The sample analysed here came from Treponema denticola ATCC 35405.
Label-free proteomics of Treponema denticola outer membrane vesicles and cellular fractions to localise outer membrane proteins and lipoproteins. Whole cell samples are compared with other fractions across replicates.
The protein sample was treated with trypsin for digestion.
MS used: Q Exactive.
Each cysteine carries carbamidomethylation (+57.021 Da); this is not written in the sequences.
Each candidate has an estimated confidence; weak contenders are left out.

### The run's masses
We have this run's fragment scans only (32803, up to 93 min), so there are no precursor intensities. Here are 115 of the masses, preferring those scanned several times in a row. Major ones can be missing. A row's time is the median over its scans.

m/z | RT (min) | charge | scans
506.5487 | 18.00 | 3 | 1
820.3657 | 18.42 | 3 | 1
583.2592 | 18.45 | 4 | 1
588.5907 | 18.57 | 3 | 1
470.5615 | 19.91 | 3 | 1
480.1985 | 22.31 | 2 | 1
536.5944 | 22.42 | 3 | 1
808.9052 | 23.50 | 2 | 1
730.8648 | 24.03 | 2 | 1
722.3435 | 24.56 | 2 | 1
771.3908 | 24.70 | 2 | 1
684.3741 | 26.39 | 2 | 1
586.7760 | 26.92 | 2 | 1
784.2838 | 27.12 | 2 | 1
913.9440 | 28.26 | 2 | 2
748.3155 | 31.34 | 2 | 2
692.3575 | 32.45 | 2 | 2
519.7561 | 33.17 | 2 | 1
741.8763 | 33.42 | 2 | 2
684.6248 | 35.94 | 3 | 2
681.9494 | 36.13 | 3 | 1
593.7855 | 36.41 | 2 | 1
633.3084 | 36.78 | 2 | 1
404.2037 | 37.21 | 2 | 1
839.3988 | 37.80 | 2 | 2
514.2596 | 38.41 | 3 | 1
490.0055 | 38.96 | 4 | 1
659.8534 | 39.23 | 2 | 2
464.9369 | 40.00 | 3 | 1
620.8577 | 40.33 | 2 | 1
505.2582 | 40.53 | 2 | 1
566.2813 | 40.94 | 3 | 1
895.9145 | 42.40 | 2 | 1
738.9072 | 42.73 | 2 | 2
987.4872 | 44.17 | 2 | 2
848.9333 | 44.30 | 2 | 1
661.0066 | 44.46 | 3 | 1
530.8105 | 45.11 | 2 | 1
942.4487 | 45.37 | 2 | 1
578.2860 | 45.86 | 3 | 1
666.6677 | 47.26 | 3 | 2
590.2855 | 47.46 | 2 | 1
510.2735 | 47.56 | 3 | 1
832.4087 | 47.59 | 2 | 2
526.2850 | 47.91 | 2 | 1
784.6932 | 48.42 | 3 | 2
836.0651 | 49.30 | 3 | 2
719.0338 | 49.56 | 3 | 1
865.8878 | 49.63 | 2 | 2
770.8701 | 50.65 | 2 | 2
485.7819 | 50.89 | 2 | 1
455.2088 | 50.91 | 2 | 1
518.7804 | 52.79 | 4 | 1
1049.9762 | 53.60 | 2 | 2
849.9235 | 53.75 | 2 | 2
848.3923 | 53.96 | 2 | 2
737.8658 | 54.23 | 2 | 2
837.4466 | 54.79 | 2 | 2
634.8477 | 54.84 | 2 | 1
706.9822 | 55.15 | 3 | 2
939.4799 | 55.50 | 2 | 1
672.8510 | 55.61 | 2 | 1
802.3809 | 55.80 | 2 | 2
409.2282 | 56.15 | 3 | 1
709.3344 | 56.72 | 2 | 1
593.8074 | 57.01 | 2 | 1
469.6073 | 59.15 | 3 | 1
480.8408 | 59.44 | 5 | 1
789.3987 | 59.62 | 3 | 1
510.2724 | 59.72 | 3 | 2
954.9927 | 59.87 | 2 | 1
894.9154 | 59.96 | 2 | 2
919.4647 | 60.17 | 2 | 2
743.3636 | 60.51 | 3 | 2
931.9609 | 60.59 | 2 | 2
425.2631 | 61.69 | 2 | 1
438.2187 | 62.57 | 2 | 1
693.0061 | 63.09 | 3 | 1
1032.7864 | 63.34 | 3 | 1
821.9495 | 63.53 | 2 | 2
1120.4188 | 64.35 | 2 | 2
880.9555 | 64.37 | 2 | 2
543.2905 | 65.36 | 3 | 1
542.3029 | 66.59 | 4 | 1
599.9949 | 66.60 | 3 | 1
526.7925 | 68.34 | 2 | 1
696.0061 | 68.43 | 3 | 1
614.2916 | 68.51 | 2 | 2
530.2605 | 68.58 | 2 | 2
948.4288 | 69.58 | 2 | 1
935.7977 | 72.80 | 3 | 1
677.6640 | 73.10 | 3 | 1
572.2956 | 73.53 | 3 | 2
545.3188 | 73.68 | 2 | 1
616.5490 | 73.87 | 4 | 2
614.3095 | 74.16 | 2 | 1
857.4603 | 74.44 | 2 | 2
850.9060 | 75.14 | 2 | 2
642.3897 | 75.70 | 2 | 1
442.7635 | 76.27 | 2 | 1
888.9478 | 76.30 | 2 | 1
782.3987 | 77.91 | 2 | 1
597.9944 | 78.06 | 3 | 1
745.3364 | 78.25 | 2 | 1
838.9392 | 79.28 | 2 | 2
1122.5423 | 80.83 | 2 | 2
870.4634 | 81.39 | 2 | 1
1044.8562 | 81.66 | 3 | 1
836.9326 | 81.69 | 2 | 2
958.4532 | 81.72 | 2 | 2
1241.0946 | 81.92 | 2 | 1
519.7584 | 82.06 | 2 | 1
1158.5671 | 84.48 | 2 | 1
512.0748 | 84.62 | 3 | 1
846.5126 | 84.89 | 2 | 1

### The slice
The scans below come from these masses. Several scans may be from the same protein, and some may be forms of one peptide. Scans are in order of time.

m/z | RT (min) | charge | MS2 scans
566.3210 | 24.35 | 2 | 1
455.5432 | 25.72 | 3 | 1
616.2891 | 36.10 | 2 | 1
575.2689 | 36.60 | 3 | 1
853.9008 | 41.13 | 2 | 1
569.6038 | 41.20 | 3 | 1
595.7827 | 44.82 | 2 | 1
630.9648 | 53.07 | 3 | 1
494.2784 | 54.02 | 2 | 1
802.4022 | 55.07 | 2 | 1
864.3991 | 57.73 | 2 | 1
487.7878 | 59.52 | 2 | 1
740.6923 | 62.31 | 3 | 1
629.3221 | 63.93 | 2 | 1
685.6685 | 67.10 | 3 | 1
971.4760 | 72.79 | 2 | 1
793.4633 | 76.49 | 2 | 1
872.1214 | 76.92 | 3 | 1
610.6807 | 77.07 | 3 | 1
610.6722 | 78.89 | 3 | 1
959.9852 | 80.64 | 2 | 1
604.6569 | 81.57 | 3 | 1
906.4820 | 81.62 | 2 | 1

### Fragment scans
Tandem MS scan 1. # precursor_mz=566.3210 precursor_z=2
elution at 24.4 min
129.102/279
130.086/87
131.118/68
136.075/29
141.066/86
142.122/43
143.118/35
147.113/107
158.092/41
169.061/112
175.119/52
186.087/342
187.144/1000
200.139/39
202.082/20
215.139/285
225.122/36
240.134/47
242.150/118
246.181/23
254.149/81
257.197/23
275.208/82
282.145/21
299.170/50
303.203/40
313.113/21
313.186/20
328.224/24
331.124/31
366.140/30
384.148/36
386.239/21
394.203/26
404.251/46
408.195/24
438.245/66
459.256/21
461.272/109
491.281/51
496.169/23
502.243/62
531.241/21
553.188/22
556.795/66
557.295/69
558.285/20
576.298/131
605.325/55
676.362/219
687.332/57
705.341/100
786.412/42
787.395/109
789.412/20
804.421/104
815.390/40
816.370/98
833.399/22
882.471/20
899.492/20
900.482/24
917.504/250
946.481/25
Assignments:
y1-H2O	129.102
y1-NH3	130.086
y1	147.113
int AN-CO	158.092
int AN	186.087
a2	187.144
int NS	202.082
b2	215.139
int LQ	242.150
y2-H2O	257.197
y2	275.208
int NSE-H2O	313.113
int LQA	313.186
b3	328.224
int NSE	331.124
y3-H2O	386.239
y7-NH3^2	394.203
y3	404.251
y8^2	459.256
y4	491.281
y5	605.325
y6	676.362
y7-H2O	786.412
y7-NH3	787.395
y7	804.421
y8-H2O	899.492
y8-NH3	900.482
y8	917.504
ID: TILQANSEKK (99%)

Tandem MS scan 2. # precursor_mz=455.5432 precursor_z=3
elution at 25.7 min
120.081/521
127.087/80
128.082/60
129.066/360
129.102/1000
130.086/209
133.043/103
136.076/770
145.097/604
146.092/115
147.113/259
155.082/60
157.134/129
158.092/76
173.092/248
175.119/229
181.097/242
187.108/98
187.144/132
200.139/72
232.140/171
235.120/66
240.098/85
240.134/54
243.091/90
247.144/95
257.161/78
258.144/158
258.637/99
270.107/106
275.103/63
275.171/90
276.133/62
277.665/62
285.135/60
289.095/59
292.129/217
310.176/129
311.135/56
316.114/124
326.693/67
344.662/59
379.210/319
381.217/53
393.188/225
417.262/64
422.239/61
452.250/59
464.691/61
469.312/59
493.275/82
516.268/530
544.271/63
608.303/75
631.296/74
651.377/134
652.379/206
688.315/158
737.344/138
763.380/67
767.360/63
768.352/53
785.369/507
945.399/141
Assignments:
immonium F	120.081
immonium C(cam)	133.043
immonium Y	136.076
y1-NH3	158.092
y1	175.119
y2	232.140
y4^2	258.637
int PGD	270.107
y6^2	344.662
y3	379.210
y7^2	393.188
y8-NH3^2	464.691
y4	516.268
y5	631.296
y6	688.315
y7-H2O	767.360
y7	785.369
y8	945.399
ID: KYQCPGDHFGR (95%)

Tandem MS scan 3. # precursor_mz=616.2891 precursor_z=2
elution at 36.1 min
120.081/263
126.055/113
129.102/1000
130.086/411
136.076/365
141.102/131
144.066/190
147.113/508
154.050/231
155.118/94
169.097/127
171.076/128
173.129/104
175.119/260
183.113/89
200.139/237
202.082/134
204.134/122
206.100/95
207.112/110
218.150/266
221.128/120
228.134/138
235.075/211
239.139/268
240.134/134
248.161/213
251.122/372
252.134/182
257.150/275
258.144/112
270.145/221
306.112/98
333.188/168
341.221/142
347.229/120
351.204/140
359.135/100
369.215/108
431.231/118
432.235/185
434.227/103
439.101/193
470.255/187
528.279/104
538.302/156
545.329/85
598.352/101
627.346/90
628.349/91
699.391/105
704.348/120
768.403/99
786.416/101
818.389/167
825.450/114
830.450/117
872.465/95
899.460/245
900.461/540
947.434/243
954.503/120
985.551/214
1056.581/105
Assignments:
immonium F	120.081
y1-H2O	129.102
y1-NH3	130.086
y1	147.113
b2-CH4SO	171.076
b2	235.075
y2-H2O	258.144
b3	306.112
y4	434.227
ID: SM(+15.99)AFSVSAGTEK isolated at M+1 (45%); or other (55%)

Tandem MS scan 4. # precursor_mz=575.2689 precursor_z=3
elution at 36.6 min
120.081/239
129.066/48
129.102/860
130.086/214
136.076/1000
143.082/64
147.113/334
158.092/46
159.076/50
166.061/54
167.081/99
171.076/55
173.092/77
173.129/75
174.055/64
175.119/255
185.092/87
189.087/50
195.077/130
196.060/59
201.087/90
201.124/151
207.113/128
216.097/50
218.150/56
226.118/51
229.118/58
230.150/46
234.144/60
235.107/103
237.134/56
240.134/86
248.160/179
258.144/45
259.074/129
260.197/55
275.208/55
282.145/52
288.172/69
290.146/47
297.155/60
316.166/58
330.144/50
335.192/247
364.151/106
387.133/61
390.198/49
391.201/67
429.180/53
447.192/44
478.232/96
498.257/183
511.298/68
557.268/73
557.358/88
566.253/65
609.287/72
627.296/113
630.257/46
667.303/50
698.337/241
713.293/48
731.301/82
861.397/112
Assignments:
y1-H2O	129.102
y1-NH3	130.086
immonium Y	136.076
y1	147.113
int ST-H2O	171.076
int AE-CO	173.092
int ST	189.087
int AE	201.087
int YA-CO	207.113
y2-H2O	230.150
int YA	235.107
y2	248.160
b2-H2O	259.074
y3	335.192
int YAE	364.151
b3-H2O	387.133
y4	498.257
y5-H2O	609.287
y5	627.296
b5-H2O	630.257
y6	698.337
b6-H2O	731.301
y7	861.397
ID: EM(+15.99)QKDTLYAEYSTK isolated at M+1 (99%)

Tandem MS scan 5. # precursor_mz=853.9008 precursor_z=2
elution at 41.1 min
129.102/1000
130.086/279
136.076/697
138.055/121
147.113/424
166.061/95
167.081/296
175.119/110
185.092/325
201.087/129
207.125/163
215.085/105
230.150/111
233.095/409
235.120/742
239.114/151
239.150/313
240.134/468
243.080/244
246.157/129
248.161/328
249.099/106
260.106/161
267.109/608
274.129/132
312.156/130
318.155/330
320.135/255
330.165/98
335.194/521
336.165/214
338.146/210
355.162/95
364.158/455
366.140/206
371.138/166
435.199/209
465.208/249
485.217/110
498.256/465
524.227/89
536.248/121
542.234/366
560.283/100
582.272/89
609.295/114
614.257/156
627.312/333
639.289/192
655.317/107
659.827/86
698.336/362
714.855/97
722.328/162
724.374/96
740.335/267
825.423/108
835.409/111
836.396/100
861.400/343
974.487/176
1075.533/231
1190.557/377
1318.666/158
Assignments:
y1-H2O	129.102
y1-NH3	130.086
immonium Y	136.076
y1	147.113
y2-H2O	230.150
a2	233.095
b2-H2O	243.080
y2	248.161
int DTL-H2O	312.156
int DTL	330.165
y3	335.194
b3-H2O	371.138
y4	498.256
b5-H2O	614.257
y11^2	659.827
y6	698.336
y12-H2O^2	714.855
y7	861.400
y8	974.487
y9	1075.533
y10	1190.557
ID: EMQKDTLYAEYSTK (99%)

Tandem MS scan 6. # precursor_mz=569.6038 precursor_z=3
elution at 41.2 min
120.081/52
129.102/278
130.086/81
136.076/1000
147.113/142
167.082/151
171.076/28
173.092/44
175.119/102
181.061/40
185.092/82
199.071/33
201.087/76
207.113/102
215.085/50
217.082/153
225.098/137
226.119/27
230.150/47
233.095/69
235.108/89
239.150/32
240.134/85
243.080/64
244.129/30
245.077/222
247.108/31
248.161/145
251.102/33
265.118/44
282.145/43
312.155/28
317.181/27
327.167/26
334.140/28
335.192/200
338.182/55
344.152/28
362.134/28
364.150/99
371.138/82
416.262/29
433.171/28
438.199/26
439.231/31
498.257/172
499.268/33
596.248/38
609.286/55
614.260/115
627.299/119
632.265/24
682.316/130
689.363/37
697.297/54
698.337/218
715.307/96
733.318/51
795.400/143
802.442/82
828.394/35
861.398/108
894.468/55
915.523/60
The same neutral mass as scan 5, at another charge and at about the same time. The peaks in common include that scan's y1, y2, y3, y4, y6 and y7.
Assignments:
y1-H2O	129.102
y1-NH3	130.086
immonium Y	136.076
y1	147.113
int AE-CO	173.092
int DT-H2O	199.071
int AE	201.087
int YA-CO	207.113
int DT	217.082
y2-H2O	230.150
a2	233.095
int YA	235.108
b2-H2O	243.080
int KD	244.129
y2	248.161
int YS	251.102
y3-H2O	317.181
y3	335.192
int YAE	364.150
b3-H2O	371.138
y4	498.257
y5-H2O	609.286
b5-H2O	614.260
y5	627.299
b5	632.265
y6	698.337
b6-H2O	715.307
b6	733.318
b7-H2O	828.394
y7	861.398
ID: EMQKDTLYAEYSTK (99%)
Looks chimeric with: SHILGTDAIGR [z=2] - y1 175.119, b2 225.098, b3 338.182, y4 416.262, b8 795.400, y8 802.442, y9 915.523

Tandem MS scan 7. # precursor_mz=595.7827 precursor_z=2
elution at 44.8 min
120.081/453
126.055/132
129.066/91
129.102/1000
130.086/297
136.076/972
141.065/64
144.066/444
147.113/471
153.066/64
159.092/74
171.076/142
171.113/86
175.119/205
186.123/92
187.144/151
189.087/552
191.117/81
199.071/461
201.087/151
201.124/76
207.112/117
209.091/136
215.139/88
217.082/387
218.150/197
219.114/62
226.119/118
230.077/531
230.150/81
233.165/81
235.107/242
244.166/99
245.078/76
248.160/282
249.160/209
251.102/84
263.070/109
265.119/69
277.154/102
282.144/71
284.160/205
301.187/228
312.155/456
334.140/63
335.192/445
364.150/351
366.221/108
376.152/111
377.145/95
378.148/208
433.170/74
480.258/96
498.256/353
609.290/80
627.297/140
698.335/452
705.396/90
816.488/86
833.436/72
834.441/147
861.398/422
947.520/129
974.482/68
Compared with scan 5, this peptide measures about 516.24 Da lighter. The peaks in common include that scan's y1, y2, y3, y4, y6, y7 and y8.
Assignments:
y1-H2O	129.102
y1-NH3	130.086
immonium Y	136.076
y1	147.113
int TL-CO	187.144
a2	189.087
b2-H2O	199.071
int AE	201.087
int YA-CO	207.112
int TL	215.139
b2	217.082
y2-H2O	230.150
int YA	235.107
y2	248.160
int LY-CO	249.160
int YS	251.102
int LY	277.154
b3-H2O	312.155
y3	335.192
int YAE	364.150
y4	498.256
y5-H2O	609.290
y5	627.297
y6	698.335
y7	861.398
y8	974.482
ID: DTLYAEYSTK (99%)

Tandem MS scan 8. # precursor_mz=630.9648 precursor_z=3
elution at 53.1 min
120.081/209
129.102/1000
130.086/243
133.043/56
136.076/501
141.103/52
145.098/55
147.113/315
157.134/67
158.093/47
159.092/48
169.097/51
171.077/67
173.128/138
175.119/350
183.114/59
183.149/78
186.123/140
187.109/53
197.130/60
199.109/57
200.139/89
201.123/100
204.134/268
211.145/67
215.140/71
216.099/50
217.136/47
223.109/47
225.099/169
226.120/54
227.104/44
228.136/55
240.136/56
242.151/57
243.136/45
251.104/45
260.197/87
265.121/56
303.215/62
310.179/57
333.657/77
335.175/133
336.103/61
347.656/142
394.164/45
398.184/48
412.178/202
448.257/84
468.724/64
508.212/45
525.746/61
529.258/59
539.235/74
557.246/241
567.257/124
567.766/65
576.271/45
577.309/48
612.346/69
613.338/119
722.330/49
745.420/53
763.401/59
Assignments:
immonium F	120.081
y1-H2O	129.102
y1-NH3	130.086
immonium Y	136.076
y1	147.113
y2-H2O	186.123
y2-NH3	187.109
int LN-CO	200.139
y2	204.134
int EL-CO	215.140
int NT	216.099
b2	225.099
int LN	228.136
int EL	243.136
y3	335.175
b6^2	347.656
int TYE	394.164
b7^2	412.178
y4	448.257
b8^2	468.724
b9^2	525.746
b5-H2O	539.235
b5	557.246
b10-H2O^2	567.257
b10^2	576.271
y5	577.309
b12^2	722.330
ID: HSAFNHELNTYELMGK (99%)

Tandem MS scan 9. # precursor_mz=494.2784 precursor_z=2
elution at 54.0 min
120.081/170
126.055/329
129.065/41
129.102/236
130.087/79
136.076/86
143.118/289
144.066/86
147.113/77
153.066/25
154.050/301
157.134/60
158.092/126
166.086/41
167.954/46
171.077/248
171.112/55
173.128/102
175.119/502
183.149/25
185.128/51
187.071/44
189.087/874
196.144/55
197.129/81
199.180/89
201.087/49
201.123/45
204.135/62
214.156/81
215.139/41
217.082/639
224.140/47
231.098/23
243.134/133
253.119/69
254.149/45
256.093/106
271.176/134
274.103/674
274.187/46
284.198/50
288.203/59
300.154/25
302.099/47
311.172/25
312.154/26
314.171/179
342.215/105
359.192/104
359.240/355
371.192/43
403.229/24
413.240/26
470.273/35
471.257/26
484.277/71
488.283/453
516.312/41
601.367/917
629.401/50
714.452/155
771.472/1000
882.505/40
Assignments:
int GI-CO	143.118
int AI-CO	157.134
y1-NH3	158.092
int GI	171.112
y1	175.119
int AI	185.128
int EG	187.071
a2	189.087
int EA	201.087
int IE-CO	215.139
b2	217.082
int IE	243.134
b3-H2O	256.093
y2-NH3	271.176
b3	274.103
int GII	284.198
y2	288.203
int EGI	300.154
int IEA	314.171
y3-NH3	342.215
y3	359.240
int EGII	413.240
y4-H2O	470.273
y4-NH3	471.257
y4	488.283
y5	601.367
y6	714.452
y7	771.472
y8-H2O	882.505
ID: SEGIIEAIR (99%)

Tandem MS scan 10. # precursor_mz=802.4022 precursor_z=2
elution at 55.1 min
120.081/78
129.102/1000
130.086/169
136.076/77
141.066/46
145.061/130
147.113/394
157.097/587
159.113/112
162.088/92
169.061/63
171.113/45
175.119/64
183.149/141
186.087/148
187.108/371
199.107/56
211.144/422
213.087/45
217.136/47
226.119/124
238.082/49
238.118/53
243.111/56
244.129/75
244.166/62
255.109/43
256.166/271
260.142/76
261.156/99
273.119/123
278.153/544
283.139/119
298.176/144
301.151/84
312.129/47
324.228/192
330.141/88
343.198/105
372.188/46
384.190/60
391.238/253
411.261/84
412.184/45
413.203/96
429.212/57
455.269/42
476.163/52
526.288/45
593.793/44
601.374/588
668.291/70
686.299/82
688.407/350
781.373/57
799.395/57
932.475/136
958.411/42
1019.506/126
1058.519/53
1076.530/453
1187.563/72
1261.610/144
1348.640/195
Assignments:
a2	129.102
y1-NH3	130.086
int SG	145.061
y1	147.113
b2	157.097
int VS-CO	159.113
int PL-CO	183.149
int GQ	186.087
int VS	187.108
int PL	211.144
int VSG-H2O	226.119
int GQG	243.111
int VSG	244.129
int SGQ-H2O	255.109
b3	256.166
y2-H2O	260.142
int SGQ	273.119
y2	278.153
int SPL	298.176
int PLI	324.228
int SGQG	330.141
b4	343.198
int VSGQ	372.188
y3	391.238
int SPLI	411.261
int DSPL	413.203
int PLIM	455.269
y11-H2O^2	593.793
y5	601.374
y6	688.407
y8	932.475
y9	1019.506
y10-H2O	1058.519
y10	1076.530
y11-NH3	1187.563
y12	1261.610
y13	1348.640
ID: GVVSGQGSEDSPLIMK (99%)

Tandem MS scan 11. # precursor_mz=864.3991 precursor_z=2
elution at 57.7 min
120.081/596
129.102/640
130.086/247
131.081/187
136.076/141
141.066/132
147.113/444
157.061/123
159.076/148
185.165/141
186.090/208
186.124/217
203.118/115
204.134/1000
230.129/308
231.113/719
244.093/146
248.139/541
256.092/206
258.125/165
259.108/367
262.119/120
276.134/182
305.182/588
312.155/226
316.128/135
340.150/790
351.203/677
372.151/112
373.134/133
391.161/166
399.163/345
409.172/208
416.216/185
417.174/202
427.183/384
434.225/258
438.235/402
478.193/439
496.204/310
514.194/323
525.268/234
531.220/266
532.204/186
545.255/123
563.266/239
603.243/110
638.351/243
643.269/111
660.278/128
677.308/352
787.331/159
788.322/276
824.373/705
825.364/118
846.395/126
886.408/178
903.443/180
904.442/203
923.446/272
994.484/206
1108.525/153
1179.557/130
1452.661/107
Assignments:
immonium F	120.081
y1-H2O	129.102
y1-NH3	130.086
int GT-CO	131.081
int GT-H2O	141.066
y1	147.113
int GT	159.076
y2-H2O	186.124
y2	204.134
int NE	244.093
a2	248.139
b2-H2O	258.125
b2-NH3	259.108
int FN	262.119
b2	276.134
y3	305.182
b3-NH3	316.128
int DANA	372.151
int NEE	373.134
int FNE	391.161
y4-H2O	416.216
b4-NH3	417.174
y4	434.225
b5-H2O	531.220
b5-NH3	532.204
y5-H2O	545.255
y5	563.266
b6-NH3	603.243
y6-NH3	660.278
y6	677.308
b8-H2O	787.331
b8-NH3	788.322
y7	824.373
b9-H2O	886.408
y8	923.446
y9	994.484
y10	1108.525
y11	1179.557
y14	1452.661
ID: QFGTDANAVFNEETGK (99%)

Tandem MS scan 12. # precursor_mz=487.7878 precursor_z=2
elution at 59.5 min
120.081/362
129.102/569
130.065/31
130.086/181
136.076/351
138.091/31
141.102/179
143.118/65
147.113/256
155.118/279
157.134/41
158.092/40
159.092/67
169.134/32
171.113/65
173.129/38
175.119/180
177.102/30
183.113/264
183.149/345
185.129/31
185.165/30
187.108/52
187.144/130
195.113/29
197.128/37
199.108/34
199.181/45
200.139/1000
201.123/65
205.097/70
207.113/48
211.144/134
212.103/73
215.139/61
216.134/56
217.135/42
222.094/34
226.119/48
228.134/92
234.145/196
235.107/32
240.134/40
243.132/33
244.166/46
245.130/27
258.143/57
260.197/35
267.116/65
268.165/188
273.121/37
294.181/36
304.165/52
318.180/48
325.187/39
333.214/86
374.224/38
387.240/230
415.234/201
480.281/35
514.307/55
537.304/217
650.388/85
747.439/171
Assignments:
immonium F	120.081
y1-H2O	129.102
y1-NH3	130.086
y1	147.113
a2	200.139
y2-H2O	216.134
b2	228.134
y2	234.145
int PIG	268.165
int GFV	304.165
int IGF	318.180
b3	325.187
y3	333.214
y7^2	374.224
int PIGF	415.234
y4	480.281
y5	537.304
y6	650.388
y7	747.439
ID: NIPIGFVSK (99%)

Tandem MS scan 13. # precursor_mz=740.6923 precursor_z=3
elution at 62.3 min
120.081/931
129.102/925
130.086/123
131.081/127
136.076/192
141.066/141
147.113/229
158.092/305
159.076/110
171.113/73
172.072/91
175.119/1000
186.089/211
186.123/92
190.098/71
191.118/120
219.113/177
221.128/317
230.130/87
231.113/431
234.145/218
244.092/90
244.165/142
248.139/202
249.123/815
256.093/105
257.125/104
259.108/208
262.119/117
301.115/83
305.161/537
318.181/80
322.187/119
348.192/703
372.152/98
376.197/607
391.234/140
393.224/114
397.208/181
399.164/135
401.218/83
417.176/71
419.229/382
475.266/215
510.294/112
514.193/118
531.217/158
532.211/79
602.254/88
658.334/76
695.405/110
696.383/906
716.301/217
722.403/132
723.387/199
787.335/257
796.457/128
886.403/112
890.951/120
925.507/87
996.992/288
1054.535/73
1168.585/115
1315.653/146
Assignments:
immonium F	120.081
y1-H2O	129.102
y1-NH3	130.086
immonium Y	136.076
y1	147.113
y2	234.145
a2	248.139
int ANA	257.125
b2-NH3	259.108
int DAN	301.115
a3	305.161
int AVF	318.181
int DANA	372.152
y3	397.208
b4-NH3	417.176
y4	510.294
b5-H2O	531.217
b6-H2O	602.254
y11^2	658.334
y6	695.405
b7-H2O	716.301
b8-H2O	787.335
y7	796.457
b9-H2O	886.403
y8	925.507
y9	1054.535
y10	1168.585
y11	1315.653
ID: QFGTDANAVFNEETGKIYSK isolated at M+1 (99%)

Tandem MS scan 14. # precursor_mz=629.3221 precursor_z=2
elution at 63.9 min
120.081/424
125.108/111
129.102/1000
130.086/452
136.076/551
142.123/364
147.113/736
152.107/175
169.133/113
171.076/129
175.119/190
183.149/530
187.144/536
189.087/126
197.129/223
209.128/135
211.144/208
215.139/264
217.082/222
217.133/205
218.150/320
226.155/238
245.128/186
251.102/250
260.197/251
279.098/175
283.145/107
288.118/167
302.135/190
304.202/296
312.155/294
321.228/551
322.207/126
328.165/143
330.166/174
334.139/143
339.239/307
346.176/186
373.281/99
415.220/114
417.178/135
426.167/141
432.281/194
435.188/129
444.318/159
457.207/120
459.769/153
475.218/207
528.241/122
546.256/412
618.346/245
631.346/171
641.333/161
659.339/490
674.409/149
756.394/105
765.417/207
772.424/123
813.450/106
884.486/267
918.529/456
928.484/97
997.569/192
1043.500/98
Assignments:
immonium F	120.081
y1-H2O	129.102
y1-NH3	130.086
immonium Y	136.076
y1	147.113
a2	187.144
b2-H2O	197.129
b2	215.139
y2	218.150
int ADT	288.118
b3-H2O	312.155
b3	330.166
int FAD	334.139
int DYF	426.167
y4	432.281
int FADT	435.188
b4-H2O	475.218
y6	618.346
y7	765.417
y8	928.484
y9	1043.500
ID: LTDYFADTIAK (99%)
Looks chimeric with: KPLPFTEALIK [z=2] - b2 226.155, y2 260.197, b3 339.239, y3 373.281, y4 444.318, y6 674.409, b7 813.450, b8 884.486, y8 918.529, b9 997.569

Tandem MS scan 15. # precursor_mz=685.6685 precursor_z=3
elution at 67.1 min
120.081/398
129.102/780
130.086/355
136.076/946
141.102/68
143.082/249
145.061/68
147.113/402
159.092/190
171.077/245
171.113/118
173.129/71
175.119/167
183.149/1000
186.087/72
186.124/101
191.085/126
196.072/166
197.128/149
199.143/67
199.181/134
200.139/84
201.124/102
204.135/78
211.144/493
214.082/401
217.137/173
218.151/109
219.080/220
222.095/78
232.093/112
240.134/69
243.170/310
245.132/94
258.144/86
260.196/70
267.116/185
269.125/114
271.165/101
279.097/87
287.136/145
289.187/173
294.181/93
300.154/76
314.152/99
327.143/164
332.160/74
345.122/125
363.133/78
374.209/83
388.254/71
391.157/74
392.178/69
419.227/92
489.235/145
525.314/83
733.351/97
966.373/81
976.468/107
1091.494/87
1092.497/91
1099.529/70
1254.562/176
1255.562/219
Assignments:
y1-H2O	129.102
y1-NH3	130.086
immonium Y	136.076
b2	145.061
y1	147.113
y2-H2O	200.139
y2-NH3	201.124
b3-H2O	214.082
y2	218.151
b3	232.093
y3	289.187
b4-H2O	345.122
b4	363.133
int PIY	374.209
y4	388.254
int IYD	392.178
int PIYD	489.235
y5	525.314
y8	976.468
y9	1091.494
y9 isotope	1092.497
y10	1254.562
y10 isotope	1255.562
ID: GSSMIIPIYDYQCHVAAK isolated at M+2 (99%)

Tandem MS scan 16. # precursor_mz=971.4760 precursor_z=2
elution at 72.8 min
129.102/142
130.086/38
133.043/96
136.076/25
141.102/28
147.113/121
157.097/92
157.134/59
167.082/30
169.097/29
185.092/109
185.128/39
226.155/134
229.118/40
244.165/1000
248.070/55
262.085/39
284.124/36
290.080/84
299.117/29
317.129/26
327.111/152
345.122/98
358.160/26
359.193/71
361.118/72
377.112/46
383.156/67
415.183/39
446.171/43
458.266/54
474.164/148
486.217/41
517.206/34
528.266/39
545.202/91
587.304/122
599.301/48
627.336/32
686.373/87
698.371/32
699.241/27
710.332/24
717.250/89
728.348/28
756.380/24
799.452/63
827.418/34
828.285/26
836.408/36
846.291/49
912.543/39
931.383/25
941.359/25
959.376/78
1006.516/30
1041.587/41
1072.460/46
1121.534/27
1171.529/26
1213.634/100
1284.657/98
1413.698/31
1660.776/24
Assignments:
y1-H2O	129.102
y1-NH3	130.086
immonium C(cam)	133.043
int AP-CO	141.102
y1	147.113
int PS-CO	157.097
a2	157.134
int PS-H2O	167.082
int AP	169.097
int PS	185.092
b2	185.128
y2-H2O	226.155
int VE	229.118
y2	244.165
int SC	248.070
int CE-CO	262.085
int CE	290.080
int PSC-H2O	327.111
int PSC	345.122
int DEL	358.160
y3	359.193
int CEA	361.118
int SCE	377.112
int GDEL	415.183
y4	458.266
int PSCE	474.164
int PSCEA	545.202
y5	587.304
y6	686.373
y7	799.452
y8	912.543
y9	1041.587
y11	1213.634
y12	1284.657
y13	1413.698
y15	1660.776
ID: LAPSCEAGDELLVEVDPK (99%)

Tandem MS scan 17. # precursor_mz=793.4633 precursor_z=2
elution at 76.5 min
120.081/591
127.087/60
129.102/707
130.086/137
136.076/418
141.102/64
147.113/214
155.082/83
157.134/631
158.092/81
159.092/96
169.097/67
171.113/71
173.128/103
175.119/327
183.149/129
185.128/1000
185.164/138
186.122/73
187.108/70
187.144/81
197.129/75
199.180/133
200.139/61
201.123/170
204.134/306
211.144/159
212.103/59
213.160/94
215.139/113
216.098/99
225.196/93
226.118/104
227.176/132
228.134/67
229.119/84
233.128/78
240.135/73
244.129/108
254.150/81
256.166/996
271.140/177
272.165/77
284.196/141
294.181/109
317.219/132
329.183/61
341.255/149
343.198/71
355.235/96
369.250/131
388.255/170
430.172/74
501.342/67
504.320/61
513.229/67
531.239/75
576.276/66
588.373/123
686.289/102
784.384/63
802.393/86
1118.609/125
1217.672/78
Assignments:
y1-H2O	129.102
y1-NH3	130.086
y1	147.113
a2	157.134
b2	185.128
y2-H2O	186.122
y2-NH3	187.108
y2	204.134
b3	256.166
int AIV	284.196
y3	317.219
int SQL	329.183
a4	341.255
int LAIG	355.235
b4	369.250
y4	388.255
y5	501.342
y6	588.373
y11	1118.609
y12	1217.672
ID: ALAIVSDSQLSLAIGK (99%)

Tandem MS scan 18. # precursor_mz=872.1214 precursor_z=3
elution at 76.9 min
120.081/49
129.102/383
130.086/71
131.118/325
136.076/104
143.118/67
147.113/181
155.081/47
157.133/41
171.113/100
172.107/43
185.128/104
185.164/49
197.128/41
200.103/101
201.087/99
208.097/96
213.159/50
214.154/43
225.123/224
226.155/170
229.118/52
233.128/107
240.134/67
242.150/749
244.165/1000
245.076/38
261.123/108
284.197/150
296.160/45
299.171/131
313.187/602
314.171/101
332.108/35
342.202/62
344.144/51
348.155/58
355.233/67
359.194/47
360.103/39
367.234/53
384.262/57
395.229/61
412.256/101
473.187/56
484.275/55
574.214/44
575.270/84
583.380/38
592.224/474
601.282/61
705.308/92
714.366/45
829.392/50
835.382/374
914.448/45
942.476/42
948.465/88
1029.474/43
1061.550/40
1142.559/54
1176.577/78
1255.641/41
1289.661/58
Assignments:
y1-H2O	129.102
y1-NH3	130.086
immonium Y	136.076
int AV-CO	143.118
y1	147.113
int IA-CO	157.133
int AV	171.113
int QA-CO	172.107
int IA	185.128
int VI-CO	185.164
int QA	200.103
int AE	201.087
int VI	213.159
a2	214.154
b2-NH3	225.123
y2-H2O	226.155
int LD	229.118
int PY-CO	233.128
b2	242.150
y2	244.165
int DE	245.076
int PY	261.123
int AVI	284.197
b3-NH3	296.160
int QAV	299.171
b3	313.187
int IAE	314.171
int SED	332.108
int IDI	342.202
int LDD	344.144
int PYS	348.155
int AVIA	355.233
y3	359.194
int DDE	360.103
a4	384.262
b4-NH3	395.229
b4	412.256
int ELDD	473.187
y5	575.270
int PYSED	592.224
y7	835.382
y8	948.465
y9	1061.550
y10	1176.577
y11	1289.661
ID: IQAVIAELDDEKIDILPYSEDPK (99%)

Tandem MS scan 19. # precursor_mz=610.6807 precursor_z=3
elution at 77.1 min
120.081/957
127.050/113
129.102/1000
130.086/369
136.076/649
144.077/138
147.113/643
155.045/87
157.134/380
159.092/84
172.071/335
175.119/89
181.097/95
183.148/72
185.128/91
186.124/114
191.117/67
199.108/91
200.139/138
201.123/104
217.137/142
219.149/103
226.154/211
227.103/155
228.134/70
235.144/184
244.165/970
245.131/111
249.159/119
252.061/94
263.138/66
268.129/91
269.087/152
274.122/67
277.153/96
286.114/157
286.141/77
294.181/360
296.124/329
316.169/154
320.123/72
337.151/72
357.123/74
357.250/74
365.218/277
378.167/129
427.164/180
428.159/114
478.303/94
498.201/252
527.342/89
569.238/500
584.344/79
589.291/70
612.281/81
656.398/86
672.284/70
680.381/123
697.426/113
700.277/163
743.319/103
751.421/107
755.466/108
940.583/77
Assignments:
y1-H2O	129.102
y1-NH3	130.086
immonium Y	136.076
a2	144.077
y1	147.113
b2-NH3	155.045
b2	172.071
y2-H2O	226.154
y2	244.165
b3-NH3	269.087
b3	286.114
int DLG	286.141
y3	357.250
int YVD	378.167
y10^2	527.342
y6	656.398
y7	755.466
y9	940.583
ID: NGNIYVDLGKVEGLLPK isolated at M+1 (99%)

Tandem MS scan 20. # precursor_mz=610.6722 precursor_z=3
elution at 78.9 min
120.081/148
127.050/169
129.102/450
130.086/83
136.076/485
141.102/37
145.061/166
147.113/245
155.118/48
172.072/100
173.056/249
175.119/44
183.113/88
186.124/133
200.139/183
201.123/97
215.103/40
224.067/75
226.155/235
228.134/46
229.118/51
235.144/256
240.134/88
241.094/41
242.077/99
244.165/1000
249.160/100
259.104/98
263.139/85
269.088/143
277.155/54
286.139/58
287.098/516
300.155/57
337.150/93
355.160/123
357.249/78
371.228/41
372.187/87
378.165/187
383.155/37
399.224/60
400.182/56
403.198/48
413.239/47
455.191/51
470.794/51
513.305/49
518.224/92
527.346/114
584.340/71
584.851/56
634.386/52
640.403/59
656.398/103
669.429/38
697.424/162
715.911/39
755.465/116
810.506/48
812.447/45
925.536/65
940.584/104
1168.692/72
Assignments:
y1-H2O	129.102
y1-NH3	130.086
immonium Y	136.076
a2	145.061
y1	147.113
int GN	172.072
b2	173.056
int GK	186.124
int NI-CO	200.139
int DL-CO	201.123
int VD	215.103
y2-H2O	226.155
int NI	228.134
int DL	229.118
int YV-CO	235.144
y2	244.165
int IY-CO	249.160
a3	259.104
int YV	263.139
b3-H2O	269.088
int IY	277.155
int DLG	286.139
b3	287.098
int EGL	300.155
y3	357.249
a4	372.187
int YVD	378.165
b4-NH3	383.155
int VEGL	399.224
b4	400.182
int EGLL	413.239
y9^2	470.794
y11^2	584.851
y12^2	634.386
y6	656.398
y13^2	715.911
y7	755.465
y9	940.584
y11	1168.692
ID: N(+0.98)GNIYVDLGKVEGLLPK (90%); or NGN(+0.98)IYVDLGKVEGLLPK (5%)
Positional isomers that this scan does not fully resolve.

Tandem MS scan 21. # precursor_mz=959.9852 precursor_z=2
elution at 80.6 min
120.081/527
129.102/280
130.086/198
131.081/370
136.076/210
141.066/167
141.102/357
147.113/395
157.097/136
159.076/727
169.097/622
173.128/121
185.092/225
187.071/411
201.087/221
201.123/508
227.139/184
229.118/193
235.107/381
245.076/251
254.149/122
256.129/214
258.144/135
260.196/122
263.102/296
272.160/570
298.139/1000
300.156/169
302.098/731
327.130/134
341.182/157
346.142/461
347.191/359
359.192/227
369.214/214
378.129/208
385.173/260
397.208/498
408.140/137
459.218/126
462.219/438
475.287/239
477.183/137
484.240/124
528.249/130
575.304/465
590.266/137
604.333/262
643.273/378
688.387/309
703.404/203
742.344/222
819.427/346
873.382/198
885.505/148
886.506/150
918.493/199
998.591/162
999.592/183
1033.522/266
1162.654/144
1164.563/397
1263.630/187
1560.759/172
Assignments:
y1-H2O	129.102
y1-NH3	130.086
a2	131.081
b2-H2O	141.066
y1	147.113
b2	159.076
b3-H2O	254.149
int SPA	256.129
y2-H2O	258.144
b3	272.160
int PAE	298.139
int AEV	300.156
b4-H2O	341.182
int VMD	346.142
y3	347.191
b4	359.192
int ALSP	369.214
int SPAE	385.173
int PAEV	397.208
y4	462.219
int MDVM	477.183
int PAEVM	528.249
y5	575.304
int PAEVMD	643.273
y6	688.387
y7	819.427
y8	918.493
y9	1033.522
y10	1164.563
y11	1263.630
y14	1560.759
ID: SALSPAEVMDVMILDAEK (90%)

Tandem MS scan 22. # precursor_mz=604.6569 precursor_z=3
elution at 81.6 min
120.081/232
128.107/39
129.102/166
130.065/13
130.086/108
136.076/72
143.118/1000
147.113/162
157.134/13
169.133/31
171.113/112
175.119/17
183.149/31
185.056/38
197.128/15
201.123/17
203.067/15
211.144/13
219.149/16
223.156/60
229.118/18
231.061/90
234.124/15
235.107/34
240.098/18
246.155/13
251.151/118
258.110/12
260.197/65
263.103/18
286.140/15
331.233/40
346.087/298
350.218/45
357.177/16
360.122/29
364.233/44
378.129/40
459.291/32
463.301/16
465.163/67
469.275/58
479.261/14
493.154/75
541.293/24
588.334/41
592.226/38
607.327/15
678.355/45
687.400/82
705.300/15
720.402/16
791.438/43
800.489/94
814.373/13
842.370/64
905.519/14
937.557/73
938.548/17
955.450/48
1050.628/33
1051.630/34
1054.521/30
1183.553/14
Assignments:
immonium F	120.081
y1-H2O	129.102
y1-NH3	130.086
a2	143.118
y1	147.113
b2	171.113
int ID-CO	201.123
int DD-CO	203.067
int LH-CO	223.156
int ID	229.118
int DD	231.061
int DF-CO	235.107
int EQ-H2O	240.098
int LH	251.151
int EQ	258.110
y2	260.197
int DF	263.103
b3	286.140
y3	331.233
int DDD	346.087
int VLH	350.218
int VEQ	357.177
int LHI	364.233
int DDF	378.129
y4	459.291
int VLHI	463.301
y8^2	469.275
int HIVE	479.261
int DDDF	493.154
y5	588.334
y6	687.400
y7	800.489
y9	1050.628
y9 isotope	1051.630
ID: GIDDDFVLHIVEQALK (99%)

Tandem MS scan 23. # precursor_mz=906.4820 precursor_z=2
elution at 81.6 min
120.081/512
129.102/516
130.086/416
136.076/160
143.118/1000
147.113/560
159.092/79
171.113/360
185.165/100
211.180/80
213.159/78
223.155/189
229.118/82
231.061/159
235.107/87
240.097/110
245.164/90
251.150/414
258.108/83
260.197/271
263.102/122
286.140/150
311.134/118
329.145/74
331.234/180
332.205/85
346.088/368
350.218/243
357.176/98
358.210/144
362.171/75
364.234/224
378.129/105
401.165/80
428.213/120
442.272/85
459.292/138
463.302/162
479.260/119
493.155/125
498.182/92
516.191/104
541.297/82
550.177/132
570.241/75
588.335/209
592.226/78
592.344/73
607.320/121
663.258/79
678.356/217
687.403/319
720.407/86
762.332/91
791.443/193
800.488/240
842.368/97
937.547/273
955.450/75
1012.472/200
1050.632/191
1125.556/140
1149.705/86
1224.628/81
The same neutral mass as scan 22, at another charge and at about the same time. The peaks in common include that scan's y1, y2, y3, y4, y5, y6, y7 and y9.
Assignments:
immonium F	120.081
y1-H2O	129.102
y1-NH3	130.086
a2	143.118
y1	147.113
b2	171.113
int VL-CO	185.165
int VL	213.159
int LH-CO	223.155
int ID	229.118
int DD	231.061
int DF-CO	235.107
int EQ-H2O	240.097
int LH	251.150
int EQ	258.108
y2	260.197
int DF	263.102
b3	286.140
int EQA-H2O	311.134
int EQA	329.145
y3	331.234
int DDD	346.088
int VLH	350.218
int VEQ	357.176
int DFV	362.171
int LHI	364.234
int DDF	378.129
b4	401.165
int VEQA	428.213
y4	459.292
int VLHI	463.302
int HIVE	479.260
int DDDF	493.155
b5-H2O	498.182
b5	516.191
y5	588.335
b6	663.258
y6	687.403
b7	762.332
y7	800.488
y8	937.547
b9	1012.472
y9	1050.632
b10	1125.556
y10	1149.705
b11	1224.628
ID: GIDDDFVLHIVEQALK (99%)

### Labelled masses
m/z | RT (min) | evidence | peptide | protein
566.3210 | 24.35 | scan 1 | TILQANSEKK | Methyl-accepting chemotaxis protein (Q73RL6)
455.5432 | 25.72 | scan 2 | KYQCPGDHFGR | nusA
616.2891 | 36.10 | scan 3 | SM(+15.99)AFSVSAGTEK isolated at M+1 (only a guess) | mreC, if the peptide is right
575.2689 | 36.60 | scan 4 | EM(+15.99)QKDTLYAEYSTK isolated at M+1 | nusA
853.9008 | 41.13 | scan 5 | EMQKDTLYAEYSTK | nusA
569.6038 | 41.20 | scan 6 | EMQKDTLYAEYSTK | nusA
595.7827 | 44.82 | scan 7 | DTLYAEYSTK | nusA
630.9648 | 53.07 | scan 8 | HSAFNHELNTYELMGK | Methyl-accepting chemotaxis protein (Q73RL6)
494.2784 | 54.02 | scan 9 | SEGIIEAIR | nusA
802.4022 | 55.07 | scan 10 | GVVSGQGSEDSPLIMK | mreC
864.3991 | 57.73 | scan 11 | QFGTDANAVFNEETGK | nusA
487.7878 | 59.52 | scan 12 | NIPIGFVSK | mreC
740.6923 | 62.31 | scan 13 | QFGTDANAVFNEETGKIYSK isolated at M+1 | nusA
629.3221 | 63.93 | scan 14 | LTDYFADTIAK | Methyl-accepting chemotaxis protein (Q73RL6)
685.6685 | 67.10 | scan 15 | GSSMIIPIYDYQCHVAAK isolated at M+2 | mreC
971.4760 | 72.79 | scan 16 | LAPSCEAGDELLVEVDPK | nusA
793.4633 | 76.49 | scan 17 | ALAIVSDSQLSLAIGK | nusA
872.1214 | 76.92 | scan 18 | IQAVIAELDDEKIDILPYSEDPK | nusA
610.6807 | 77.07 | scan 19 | NGNIYVDLGKVEGLLPK isolated at M+1 | nusA
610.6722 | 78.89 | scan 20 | N(+0.98)GNIYVDLGKVEGLLPK (site uncertain) | nusA
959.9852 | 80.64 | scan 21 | SALSPAEVMDVMILDAEK | nusA
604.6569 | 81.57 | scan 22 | GIDDDFVLHIVEQALK | nusA
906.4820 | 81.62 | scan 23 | GIDDDFVLHIVEQALK | nusA

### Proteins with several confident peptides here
- Scans 1, 8 and 14: 3 peptides of Methyl-accepting chemotaxis protein (TDE_0072, Q73RL6). These scans cover residues 65-80, 153-162 and 363-373 of its 712 residues.
- Scans 2, 4, 5, 6, 7, 9, 11, 13, 16, 17, 18, 19, 20, 21, 22 and 23: 12 peptides of Transcription termination/antitermination protein NusA (nusA, Q73NP5). These scans cover residues 2-10, 17-32, 38-57, 79-96, 116-129, 143-170, 262-284, 289-306 and 309-324 of its 495 residues.
- Scans 10, 12 and 15: 3 peptides of Cell shape-determining protein MreC (mreC, Q73N06). These scans cover residues 171-188, 196-211 and 241-249 of its 287 residues. Scan 3 may belong here too.